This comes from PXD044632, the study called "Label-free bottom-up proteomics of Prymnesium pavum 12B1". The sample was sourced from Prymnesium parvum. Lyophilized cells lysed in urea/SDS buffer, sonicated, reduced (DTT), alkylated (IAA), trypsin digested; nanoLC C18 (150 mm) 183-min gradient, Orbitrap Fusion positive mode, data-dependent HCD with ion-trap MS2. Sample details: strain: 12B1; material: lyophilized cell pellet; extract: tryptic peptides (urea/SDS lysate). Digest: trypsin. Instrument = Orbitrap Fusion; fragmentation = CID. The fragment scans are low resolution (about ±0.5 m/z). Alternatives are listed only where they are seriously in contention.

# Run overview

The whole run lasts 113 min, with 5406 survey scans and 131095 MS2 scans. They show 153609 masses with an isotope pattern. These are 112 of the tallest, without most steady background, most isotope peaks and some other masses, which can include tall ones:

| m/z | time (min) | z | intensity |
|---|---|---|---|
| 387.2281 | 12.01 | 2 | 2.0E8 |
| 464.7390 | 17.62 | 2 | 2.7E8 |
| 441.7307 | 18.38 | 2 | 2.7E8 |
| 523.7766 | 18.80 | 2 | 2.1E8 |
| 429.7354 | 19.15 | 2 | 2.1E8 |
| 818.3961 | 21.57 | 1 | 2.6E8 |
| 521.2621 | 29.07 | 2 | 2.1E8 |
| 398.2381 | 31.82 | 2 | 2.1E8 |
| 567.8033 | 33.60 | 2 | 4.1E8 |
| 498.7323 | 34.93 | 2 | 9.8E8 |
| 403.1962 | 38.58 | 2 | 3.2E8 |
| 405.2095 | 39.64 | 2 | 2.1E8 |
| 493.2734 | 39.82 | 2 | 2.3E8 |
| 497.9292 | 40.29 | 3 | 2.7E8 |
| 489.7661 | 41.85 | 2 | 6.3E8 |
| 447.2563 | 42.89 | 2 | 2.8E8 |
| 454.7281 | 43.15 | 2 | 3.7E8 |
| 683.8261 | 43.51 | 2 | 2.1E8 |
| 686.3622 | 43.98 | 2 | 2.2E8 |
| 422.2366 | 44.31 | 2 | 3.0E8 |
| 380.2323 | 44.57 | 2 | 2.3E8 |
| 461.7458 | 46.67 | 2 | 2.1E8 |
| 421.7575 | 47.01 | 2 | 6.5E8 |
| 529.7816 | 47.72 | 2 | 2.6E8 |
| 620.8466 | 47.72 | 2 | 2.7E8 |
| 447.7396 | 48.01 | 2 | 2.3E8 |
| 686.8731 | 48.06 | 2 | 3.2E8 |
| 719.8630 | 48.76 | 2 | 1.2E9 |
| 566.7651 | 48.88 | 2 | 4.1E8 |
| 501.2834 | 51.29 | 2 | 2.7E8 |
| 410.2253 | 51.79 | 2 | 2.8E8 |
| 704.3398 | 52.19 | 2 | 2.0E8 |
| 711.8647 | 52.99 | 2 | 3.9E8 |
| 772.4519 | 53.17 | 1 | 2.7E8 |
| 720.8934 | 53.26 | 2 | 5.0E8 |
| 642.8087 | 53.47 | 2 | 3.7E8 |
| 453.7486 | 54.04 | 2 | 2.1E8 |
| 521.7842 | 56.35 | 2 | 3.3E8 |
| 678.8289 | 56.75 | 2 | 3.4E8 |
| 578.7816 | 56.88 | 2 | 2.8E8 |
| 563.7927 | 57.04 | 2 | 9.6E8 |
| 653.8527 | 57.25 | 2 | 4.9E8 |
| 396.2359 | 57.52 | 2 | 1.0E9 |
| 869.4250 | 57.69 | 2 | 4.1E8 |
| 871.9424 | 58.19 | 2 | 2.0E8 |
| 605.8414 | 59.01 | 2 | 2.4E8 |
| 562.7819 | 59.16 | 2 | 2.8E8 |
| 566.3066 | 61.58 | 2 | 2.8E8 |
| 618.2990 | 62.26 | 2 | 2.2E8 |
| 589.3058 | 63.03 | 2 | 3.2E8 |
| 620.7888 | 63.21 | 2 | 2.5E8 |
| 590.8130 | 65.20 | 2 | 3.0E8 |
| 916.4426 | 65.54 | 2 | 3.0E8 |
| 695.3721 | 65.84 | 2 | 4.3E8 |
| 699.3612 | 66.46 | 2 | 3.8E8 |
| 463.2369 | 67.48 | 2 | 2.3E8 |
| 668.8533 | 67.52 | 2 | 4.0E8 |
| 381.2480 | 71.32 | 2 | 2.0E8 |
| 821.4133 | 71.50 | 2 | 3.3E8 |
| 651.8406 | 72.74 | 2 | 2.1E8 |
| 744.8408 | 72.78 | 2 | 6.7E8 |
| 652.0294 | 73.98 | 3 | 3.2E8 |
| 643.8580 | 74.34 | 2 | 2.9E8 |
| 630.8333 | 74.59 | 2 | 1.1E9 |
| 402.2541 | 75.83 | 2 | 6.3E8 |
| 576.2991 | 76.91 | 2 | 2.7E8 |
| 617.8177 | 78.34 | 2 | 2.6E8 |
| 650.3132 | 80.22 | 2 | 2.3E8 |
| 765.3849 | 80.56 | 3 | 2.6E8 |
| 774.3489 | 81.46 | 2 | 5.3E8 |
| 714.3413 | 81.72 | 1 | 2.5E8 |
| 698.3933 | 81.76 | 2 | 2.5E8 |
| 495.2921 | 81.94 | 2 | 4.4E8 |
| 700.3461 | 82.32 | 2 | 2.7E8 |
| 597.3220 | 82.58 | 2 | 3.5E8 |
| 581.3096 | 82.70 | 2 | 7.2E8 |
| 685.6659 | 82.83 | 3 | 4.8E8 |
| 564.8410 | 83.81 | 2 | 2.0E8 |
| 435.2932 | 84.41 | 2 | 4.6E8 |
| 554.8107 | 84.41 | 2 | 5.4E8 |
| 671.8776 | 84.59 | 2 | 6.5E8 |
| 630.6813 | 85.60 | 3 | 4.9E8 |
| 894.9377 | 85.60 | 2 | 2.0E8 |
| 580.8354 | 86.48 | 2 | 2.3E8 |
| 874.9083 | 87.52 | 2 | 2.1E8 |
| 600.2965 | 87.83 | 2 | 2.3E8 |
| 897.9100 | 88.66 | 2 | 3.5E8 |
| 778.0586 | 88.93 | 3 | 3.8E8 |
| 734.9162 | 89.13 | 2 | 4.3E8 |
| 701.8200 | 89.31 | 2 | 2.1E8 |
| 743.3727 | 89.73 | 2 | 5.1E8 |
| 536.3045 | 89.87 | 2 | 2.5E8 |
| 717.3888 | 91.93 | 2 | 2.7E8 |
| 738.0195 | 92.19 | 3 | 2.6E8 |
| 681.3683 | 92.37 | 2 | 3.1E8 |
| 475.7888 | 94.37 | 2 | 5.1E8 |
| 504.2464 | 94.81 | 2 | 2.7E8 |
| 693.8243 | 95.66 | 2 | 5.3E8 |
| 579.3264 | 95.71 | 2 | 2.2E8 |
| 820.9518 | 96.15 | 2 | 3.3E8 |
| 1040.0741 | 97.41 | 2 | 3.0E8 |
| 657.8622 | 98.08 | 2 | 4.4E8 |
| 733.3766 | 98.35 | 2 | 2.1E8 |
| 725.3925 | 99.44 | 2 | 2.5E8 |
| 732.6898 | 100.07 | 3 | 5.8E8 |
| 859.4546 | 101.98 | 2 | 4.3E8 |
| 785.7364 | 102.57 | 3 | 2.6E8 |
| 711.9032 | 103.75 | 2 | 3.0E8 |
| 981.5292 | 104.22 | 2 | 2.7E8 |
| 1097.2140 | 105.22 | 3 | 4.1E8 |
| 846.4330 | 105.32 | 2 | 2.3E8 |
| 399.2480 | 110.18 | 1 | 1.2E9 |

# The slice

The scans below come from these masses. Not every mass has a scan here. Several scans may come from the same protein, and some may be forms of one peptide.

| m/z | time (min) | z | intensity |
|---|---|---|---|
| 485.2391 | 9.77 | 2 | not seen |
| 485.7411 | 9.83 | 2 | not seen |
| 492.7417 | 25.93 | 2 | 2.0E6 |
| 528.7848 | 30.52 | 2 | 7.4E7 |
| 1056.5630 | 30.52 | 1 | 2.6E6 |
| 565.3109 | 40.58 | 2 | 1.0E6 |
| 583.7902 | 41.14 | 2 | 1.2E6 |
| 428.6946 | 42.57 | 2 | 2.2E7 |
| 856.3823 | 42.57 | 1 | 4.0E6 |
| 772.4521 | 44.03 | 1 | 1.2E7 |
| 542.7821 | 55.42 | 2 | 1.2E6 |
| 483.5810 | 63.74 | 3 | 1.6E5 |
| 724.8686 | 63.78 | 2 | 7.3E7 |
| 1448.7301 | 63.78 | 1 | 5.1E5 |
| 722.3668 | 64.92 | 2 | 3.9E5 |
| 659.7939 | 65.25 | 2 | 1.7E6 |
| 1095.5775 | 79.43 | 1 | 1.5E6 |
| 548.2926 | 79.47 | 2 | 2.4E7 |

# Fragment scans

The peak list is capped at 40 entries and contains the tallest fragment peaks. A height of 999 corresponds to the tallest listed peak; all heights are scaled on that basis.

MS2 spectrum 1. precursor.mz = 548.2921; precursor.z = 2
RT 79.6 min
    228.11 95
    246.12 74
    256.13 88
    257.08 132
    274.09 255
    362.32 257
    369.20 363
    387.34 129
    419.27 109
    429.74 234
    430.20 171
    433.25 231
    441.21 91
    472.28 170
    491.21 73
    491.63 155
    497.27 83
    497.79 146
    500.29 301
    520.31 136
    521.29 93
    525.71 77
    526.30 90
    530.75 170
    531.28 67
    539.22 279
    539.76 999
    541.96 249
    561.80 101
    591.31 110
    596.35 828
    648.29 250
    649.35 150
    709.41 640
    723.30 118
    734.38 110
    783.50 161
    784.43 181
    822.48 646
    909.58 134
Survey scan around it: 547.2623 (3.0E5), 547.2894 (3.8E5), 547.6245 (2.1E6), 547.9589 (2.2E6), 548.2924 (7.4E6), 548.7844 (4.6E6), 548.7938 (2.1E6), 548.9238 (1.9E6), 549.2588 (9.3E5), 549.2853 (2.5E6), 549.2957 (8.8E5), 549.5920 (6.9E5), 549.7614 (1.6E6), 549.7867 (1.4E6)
Peptide candidates:
- WSLIYASQK (0.99)
Fragment ions: a2 246.12; b2-H2O 256.13; b2 274.09; y3 362.32; b3-H2O 369.20; b3 387.34; y4 433.25; a4 472.28; b4 500.29; parent-H2O(2+) 539.76; y5 596.35; y6 709.41; b6 734.38; y7 822.48; y8 909.58

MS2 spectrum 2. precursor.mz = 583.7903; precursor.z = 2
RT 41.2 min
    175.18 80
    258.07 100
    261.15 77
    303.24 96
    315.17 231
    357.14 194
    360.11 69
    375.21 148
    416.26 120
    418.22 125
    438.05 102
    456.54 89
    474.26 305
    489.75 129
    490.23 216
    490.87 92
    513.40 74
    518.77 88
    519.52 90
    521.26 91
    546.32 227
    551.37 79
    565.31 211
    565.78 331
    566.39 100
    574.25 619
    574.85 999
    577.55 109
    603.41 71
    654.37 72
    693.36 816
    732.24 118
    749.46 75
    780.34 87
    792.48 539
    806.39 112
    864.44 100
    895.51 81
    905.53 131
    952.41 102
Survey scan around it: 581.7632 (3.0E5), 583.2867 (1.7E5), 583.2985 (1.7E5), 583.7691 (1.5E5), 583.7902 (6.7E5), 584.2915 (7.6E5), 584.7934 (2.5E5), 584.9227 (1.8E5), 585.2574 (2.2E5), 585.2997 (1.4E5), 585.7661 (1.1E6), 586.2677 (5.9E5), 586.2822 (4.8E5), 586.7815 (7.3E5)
Peptide candidates:
- STSVVFQDQR (0.99)
Fragment ions: y1 175.18; b3-H2O 258.07; y2 303.24; b4-H2O 357.14; b4 375.21; y3 418.22; b5 474.26; y8(2+) 490.23; y4 546.32; parent-H2O(2+) 574.85; b6-H2O 603.41; y5 693.36; b7 749.46; y6 792.48; b8 864.44

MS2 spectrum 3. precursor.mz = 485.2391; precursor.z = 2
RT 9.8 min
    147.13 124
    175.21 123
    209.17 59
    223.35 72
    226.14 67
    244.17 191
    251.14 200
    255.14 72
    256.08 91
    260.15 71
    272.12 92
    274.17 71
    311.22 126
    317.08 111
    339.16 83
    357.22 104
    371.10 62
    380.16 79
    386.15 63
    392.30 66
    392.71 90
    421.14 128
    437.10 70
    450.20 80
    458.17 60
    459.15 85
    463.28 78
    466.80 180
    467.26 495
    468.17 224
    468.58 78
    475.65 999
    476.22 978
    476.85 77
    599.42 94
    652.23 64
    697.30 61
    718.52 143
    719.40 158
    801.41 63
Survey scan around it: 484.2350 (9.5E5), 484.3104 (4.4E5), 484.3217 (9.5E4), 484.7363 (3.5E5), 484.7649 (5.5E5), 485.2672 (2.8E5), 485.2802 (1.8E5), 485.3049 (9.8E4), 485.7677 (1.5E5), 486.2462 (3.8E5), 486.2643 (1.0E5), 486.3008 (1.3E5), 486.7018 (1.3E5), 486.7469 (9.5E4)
Peptide candidates:
- PADSPAGGAAR (0.70)
Fragment ions: y1 175.21; a3 256.08; y3 317.08; y4-NH3 357.22; b4 371.10; b5-H2O 450.20; parent-H2O(2+) 476.22; y7 599.42; y9 801.41

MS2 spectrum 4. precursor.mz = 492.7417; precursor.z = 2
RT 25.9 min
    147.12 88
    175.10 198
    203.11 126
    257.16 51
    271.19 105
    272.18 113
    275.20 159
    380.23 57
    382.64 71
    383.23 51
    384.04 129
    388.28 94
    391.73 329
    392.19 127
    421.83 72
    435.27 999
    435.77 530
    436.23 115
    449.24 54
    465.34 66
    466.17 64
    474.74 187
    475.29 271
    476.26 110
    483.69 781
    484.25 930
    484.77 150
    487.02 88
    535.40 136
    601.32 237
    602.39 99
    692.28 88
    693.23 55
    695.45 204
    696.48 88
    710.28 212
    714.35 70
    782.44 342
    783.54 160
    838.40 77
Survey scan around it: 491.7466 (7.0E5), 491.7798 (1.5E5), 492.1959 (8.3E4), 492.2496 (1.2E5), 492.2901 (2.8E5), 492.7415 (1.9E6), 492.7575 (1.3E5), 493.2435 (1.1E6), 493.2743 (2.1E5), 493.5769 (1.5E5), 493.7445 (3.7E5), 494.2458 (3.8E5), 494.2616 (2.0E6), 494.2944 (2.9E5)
Peptide candidates:
- DSSC(cam)FLKK (0.99)
Fragment ions: y1 147.12; a2 175.10; b2 203.11; y2-H2O 257.16; b3-H2O 272.18; y2 275.20; y6-H2O(2+) 382.64; y3 388.28; y6(2+) 391.73; y7(2+) 435.27; parent-H2O(2+) 483.69; y4 535.40; b6-H2O 692.28; y5 695.45; y5 isotope 696.48; b6 710.28; y6 782.44; y6 isotope 783.54; b7 838.40

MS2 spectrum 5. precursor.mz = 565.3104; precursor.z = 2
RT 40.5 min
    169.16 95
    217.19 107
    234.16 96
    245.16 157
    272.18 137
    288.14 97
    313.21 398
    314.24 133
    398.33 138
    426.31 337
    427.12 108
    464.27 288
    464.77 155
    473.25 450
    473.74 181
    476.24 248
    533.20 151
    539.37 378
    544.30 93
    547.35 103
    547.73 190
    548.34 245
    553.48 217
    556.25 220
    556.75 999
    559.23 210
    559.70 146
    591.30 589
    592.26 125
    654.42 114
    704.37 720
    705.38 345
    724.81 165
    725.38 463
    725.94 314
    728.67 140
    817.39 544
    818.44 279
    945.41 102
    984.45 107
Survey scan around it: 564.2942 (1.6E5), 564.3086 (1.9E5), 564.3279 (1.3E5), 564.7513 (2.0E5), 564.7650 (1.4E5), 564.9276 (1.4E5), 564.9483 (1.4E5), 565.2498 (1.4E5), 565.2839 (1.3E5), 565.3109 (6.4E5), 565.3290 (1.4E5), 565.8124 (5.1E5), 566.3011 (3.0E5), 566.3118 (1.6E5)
Peptide candidates:
- IAQILDNQSK (0.99)
Fragment ions: y2-NH3 217.19; y2 234.16; b3 313.21; a4 398.33; b4 426.31; b4 isotope 427.12; y8-H2O(2+) 464.27; y8(2+) 473.25; y4 476.24; b5 539.37; parent-H2O(2+) 556.75; y5 591.30; y5 isotope 592.26; b6 654.42; y6 704.37; y6 isotope 705.38; y7 817.39; y7 isotope 818.44; y8 945.41

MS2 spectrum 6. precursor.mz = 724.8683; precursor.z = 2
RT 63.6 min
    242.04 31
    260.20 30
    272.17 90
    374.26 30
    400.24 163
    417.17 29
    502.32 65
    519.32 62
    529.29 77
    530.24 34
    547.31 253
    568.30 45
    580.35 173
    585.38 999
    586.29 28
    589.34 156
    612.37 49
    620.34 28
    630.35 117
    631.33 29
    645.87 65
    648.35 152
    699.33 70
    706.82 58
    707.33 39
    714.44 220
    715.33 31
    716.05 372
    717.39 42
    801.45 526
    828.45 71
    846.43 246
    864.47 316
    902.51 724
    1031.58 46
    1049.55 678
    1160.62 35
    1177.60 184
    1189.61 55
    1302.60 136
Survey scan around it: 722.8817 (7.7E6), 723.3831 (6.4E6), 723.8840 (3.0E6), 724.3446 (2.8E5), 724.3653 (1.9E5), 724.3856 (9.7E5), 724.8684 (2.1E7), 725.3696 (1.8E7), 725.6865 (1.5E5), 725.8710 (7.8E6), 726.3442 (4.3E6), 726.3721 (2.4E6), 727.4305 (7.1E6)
Peptide candidates:
- TGIQFTSEPNNIK (0.99)
Fragment ions: y2 260.20; b3 272.17; y3 374.26; b4 400.24; a5 519.32; b5-H2O 529.29; b5 547.31; y5-NH3 568.30; y10-H2O(2+) 580.35; y5 585.38; y5 isotope 586.29; y10(2+) 589.34; a6 620.34; b6-H2O 630.35; y11(2+) 645.87; b6 648.35; a7 707.33; y6 714.44; y6 isotope 715.33; parent-H2O(2+) 716.05; b7-H2O 717.39; y7 801.45; b8-H2O 846.43; b8 864.47; y8 902.51; y9-H2O 1031.58; y9 1049.55; y10-NH3 1160.62; y10 1177.60; b11 1189.61; b12 1302.60

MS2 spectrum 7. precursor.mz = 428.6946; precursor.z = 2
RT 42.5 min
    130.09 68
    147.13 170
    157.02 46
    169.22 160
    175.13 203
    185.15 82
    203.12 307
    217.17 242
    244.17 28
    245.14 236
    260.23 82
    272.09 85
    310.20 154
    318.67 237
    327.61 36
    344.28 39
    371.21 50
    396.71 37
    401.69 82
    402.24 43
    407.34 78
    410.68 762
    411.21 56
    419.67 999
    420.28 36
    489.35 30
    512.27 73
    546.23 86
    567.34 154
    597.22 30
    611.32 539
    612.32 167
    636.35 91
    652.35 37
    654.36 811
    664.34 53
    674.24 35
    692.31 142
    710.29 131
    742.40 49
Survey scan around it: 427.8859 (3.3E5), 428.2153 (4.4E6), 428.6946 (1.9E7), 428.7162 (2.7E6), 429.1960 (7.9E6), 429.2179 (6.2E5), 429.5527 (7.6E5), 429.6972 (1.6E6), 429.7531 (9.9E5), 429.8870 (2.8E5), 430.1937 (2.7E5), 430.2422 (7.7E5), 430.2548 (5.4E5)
Compared with scan 4, the neutral mass is about 128.09 Da lighter. Shared peaks include that scan's b2, b6 and y1. Shifted by that mass, divided by the ion's charge: scan 4's y3 to 260.23 (y2 here), y4 to 407.34 (y3 here), y5 to 567.34 (y4 here), y6 to 654.36 (y5 here), y6(2+) to 327.61 (y5(2+) here).
Peptide candidates:
- DSSC(cam)FLK (0.99)
Fragment ions: y1-NH3 130.09; y1 147.13; a2 175.13; b2-H2O 185.15; b2 203.12; y2 260.23; b3-H2O 272.09; y5-H2O(2+) 318.67; y5(2+) 327.61; y6(2+) 371.21; y3 407.34; parent-H2O(2+) 419.67; y4 567.34; b5 597.22; y5-H2O 636.35; y5 654.36; b6-H2O 692.31; b6 710.29

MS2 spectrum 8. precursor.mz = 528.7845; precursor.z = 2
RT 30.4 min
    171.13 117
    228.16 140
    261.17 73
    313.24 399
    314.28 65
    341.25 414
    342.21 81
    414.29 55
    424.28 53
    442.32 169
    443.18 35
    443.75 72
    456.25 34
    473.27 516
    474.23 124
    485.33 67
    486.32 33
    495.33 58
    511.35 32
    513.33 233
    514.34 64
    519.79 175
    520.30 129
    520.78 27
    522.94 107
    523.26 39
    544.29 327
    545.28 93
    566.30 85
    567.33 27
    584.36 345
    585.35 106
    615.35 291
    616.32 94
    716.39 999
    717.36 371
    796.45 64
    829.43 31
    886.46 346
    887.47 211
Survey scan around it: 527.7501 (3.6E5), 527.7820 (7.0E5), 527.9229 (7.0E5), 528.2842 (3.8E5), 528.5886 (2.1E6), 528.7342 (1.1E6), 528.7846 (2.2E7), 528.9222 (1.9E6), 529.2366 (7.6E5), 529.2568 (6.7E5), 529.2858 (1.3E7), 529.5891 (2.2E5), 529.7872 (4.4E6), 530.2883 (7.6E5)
Peptide candidates:
- AVGITAAPDNK (0.99)
Fragment ions: b2 171.13; b3 228.16; y2 261.17; a4 313.24; b4 341.25; a5 414.29; b5-H2O 424.28; b5 442.32; b5 isotope 443.18; y9(2+) 443.75; y4-NH3 456.25; y4 473.27; y4 isotope 474.23; a6 485.33; b6-H2O 495.33; b6 513.33; b6 isotope 514.34; parent-H2O(2+) 519.79; y5 544.29; y5 isotope 545.28; b7-H2O 566.30; b7-H2O isotope 567.33; b7 584.36; b7 isotope 585.35; y6 615.35; y6 isotope 616.32; y7 716.39; y7 isotope 717.36; b9 796.45; y8 829.43; y9 886.46; y9 isotope 887.47

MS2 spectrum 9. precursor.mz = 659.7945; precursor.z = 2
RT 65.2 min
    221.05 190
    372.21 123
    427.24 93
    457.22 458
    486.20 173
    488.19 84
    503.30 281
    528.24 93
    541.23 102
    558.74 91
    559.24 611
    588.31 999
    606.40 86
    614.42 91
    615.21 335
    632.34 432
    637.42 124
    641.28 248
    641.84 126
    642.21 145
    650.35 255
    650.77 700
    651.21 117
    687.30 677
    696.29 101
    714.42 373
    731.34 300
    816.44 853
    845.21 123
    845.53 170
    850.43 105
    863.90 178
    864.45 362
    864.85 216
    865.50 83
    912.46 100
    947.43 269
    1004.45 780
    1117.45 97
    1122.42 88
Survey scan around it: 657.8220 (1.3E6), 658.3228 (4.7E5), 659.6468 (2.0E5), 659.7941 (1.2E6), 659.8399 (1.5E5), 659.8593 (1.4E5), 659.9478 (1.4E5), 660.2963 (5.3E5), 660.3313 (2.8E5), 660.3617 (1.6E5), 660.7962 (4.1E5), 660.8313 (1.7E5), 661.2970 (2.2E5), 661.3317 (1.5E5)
Peptide candidates: unidentified

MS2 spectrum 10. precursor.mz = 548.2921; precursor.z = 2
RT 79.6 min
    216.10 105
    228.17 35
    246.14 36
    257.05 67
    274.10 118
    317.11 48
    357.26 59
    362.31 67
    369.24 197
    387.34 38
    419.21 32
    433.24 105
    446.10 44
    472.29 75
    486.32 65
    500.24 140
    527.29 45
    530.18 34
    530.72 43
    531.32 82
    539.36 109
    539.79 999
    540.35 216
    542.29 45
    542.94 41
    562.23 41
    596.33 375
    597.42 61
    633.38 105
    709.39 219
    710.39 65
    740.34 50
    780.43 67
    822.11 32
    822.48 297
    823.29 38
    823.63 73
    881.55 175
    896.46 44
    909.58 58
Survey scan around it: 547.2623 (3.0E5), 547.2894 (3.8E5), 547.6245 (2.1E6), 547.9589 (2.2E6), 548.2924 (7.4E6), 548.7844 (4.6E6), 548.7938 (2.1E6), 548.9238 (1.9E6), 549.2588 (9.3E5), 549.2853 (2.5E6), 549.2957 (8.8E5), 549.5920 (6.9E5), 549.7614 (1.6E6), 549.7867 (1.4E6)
Same precursor as scan 1 and at about the same time. The peaks in common include that scan's b3, b4, y3, y4, y5, y6, y7 and y8.
Peptide candidates:
- WSLIYASQK (0.99)
Fragment ions: a2 246.14; b2 274.10; y3 362.31; b3-H2O 369.24; b3 387.34; y4 433.24; a4 472.29; b4 500.24; parent-H2O(2+) 539.79; y5 596.33; y5 isotope 597.42; y6 709.39; y6 isotope 710.39; y7 822.48; y7 isotope 823.29; y8 909.58

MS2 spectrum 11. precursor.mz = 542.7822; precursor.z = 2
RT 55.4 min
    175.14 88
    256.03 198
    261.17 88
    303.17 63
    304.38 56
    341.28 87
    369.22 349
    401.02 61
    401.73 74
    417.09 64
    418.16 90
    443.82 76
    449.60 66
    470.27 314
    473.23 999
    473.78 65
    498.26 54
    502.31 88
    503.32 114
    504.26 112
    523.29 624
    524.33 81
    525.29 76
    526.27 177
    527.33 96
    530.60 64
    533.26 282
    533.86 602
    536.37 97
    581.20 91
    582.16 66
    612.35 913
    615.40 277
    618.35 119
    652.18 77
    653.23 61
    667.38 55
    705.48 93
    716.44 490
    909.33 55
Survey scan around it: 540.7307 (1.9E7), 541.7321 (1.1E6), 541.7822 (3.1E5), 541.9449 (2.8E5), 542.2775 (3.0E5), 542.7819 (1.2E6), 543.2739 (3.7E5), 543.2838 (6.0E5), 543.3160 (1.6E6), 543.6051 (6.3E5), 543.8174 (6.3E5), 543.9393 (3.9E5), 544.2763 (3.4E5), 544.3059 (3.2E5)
Compared with scan 8, this peptide measures about 28.00 Da heavier. Shared peaks include that scan's y2, y4, y6, y7 and y9(2+). Shifted by that mass: scan 8's b3 to 256.03, b4 to 369.22, b5 to 470.27, b7 to 612.35.
Peptide candidates:
- (fo)-AVGITAAPDNK (0.90)
Fragment ions: b3 256.03; y2 261.17; a4 341.28; b4 369.22; y9(2+) 443.82; b5 470.27; y4 473.23; b6-H2O 523.29; b6-H2O isotope 524.33; y5-H2O 526.27; parent-H2O(2+) 533.86; b7 612.35; y6 615.40; y7 716.44

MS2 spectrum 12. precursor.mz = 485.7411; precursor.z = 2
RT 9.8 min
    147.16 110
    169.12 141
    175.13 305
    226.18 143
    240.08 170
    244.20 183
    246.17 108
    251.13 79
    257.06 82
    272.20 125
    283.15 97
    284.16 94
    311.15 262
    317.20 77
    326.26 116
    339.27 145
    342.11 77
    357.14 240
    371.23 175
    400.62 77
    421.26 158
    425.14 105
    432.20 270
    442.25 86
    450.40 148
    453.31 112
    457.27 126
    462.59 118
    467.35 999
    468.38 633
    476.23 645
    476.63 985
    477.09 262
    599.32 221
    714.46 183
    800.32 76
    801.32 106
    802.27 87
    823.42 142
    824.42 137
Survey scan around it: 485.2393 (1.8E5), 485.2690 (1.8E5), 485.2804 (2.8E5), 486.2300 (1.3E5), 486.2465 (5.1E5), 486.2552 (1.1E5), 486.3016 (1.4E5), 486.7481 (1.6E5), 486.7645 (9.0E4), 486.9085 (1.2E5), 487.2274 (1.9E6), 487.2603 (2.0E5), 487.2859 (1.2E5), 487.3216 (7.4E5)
Peptide candidates:
- PADSPAGGAAR at M+1 (0.99)
Fragment ions: b2 169.12; y1 175.13; y2 246.17; b3 284.16; y3 317.20; b4 371.23; parent-H2O(2+) 476.63; y7 599.32; y9 801.32

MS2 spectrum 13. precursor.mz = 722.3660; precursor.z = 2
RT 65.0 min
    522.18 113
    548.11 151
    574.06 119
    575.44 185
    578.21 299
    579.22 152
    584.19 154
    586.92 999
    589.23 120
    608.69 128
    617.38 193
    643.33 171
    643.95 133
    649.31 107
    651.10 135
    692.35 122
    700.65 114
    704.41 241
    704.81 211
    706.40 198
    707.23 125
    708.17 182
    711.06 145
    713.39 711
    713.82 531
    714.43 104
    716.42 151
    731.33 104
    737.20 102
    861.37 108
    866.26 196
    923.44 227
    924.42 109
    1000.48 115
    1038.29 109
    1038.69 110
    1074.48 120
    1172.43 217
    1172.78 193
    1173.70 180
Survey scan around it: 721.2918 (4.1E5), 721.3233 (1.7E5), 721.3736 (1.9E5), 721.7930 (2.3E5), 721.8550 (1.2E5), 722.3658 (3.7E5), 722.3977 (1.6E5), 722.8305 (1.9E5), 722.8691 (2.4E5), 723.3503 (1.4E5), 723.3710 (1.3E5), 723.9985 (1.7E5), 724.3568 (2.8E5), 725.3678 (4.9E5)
Peptide candidates:
- ASLPSQEAAELAEK (0.70)
Fragment ions: b6 584.19; y11(2+) 586.92; y5 589.23; y6-NH3 or y12(2+) 643.33; parent-H2O(2+) 713.82; y7 731.33; y11 1172.43

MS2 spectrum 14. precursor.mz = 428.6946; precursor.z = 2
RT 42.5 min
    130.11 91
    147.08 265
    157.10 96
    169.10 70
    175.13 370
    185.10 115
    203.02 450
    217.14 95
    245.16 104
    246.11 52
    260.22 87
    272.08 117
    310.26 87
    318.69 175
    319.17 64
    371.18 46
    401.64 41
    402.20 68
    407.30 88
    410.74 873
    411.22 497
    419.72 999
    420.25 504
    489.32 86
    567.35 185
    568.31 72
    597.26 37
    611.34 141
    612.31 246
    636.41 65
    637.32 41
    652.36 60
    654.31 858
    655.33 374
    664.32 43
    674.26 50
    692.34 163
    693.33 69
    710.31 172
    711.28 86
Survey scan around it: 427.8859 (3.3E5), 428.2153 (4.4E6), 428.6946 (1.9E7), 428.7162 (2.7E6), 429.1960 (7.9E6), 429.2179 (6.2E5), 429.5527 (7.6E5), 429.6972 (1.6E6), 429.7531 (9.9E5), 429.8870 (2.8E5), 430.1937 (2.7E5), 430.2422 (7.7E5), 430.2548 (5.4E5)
Same precursor as scan 7 and at about the same time. Shared peaks include that scan's b5, b6, y1, y2, y3, y4, y5 and y6(2+).
Peptide candidates:
- DSSC(cam)FLK (0.99)
Fragment ions: y1-NH3 130.11; y1 147.08; a2 175.13; b2-H2O 185.10; b2 203.02; y2 260.22; b3-H2O 272.08; y5-H2O(2+) 318.69; y6(2+) 371.18; y3 407.30; parent-H2O(2+) 419.72; y4 567.35; y4 isotope 568.31; b5 597.26; y5-H2O 636.41; y5 654.31; y5 isotope 655.33; b6-H2O 692.34; b6 710.31; b6 isotope 711.28

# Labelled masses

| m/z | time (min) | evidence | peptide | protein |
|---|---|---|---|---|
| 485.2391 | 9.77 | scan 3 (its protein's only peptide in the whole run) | PADSPAGGAAR (uncertain) | Protein-tyrosine sulfotransferase (A0AB34ICM4), if the peptide is right (rests on one peptide) |
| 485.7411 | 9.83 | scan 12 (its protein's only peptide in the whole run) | PADSPAGGAAR at M+1 | Protein-tyrosine sulfotransferase (A0AB34ICM4) (rests on one peptide) |
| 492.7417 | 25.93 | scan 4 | DSSC(cam)FLKK | Ribosomal eL28/Mak16 domain-containing protein (A0AB34J9N1) |
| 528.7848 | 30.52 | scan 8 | AVGITAAPDNK | Ribosomal eL28/Mak16 domain-containing protein (A0AB34J9N1) |
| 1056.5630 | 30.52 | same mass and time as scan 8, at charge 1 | AVGITAAPDNK | Ribosomal eL28/Mak16 domain-containing protein (A0AB34J9N1) |
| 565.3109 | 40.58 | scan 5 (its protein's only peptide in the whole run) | IAQILDNQSK | Uncharacterized protein (A0AB34K9Q3) (rests on one peptide) |
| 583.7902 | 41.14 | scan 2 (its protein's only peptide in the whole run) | STSVVFQDQR | FAD dependent oxidoreductase domain-containing protein (A0AB34K703) (rests on one peptide) |
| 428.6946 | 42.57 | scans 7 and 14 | DSSC(cam)FLK | Ribosomal eL28/Mak16 domain-containing protein (A0AB34J9N1) |
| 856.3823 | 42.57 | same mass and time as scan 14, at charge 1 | DSSC(cam)FLK | Ribosomal eL28/Mak16 domain-containing protein (A0AB34J9N1) |
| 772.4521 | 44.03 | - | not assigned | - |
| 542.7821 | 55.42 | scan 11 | (fo)-AVGITAAPDNK | Ribosomal eL28/Mak16 domain-containing protein (A0AB34J9N1) |
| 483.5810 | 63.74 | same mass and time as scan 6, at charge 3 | TGIQFTSEPNNIK | Ribosomal eL28/Mak16 domain-containing protein (A0AB34J9N1) |
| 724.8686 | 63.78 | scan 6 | TGIQFTSEPNNIK | Ribosomal eL28/Mak16 domain-containing protein (A0AB34J9N1) |
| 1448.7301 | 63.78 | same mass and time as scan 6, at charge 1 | TGIQFTSEPNNIK | Ribosomal eL28/Mak16 domain-containing protein (A0AB34J9N1) |
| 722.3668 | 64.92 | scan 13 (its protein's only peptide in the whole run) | ASLPSQEAAELAEK (uncertain) | Uncharacterized protein (A0AB34K5N2), if the peptide is right (rests on one peptide) |
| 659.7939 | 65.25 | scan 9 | not assigned | - |
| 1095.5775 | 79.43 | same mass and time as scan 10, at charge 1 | WSLIYASQK | Ribosomal eL28/Mak16 domain-containing protein (A0AB34J9N1) |
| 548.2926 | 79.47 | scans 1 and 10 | WSLIYASQK | Ribosomal eL28/Mak16 domain-containing protein (A0AB34J9N1) |

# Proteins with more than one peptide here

- Scans 1, 4, 6, 7, 8, 10, 11 and 14: 5 peptides of Ribosomal eL28/Mak16 domain-containing protein (AB1Y20_001962, A0AB34J9N1). These scans cover residues 15-22, 34-46, 61-71 and 129-137 of its 139 residues.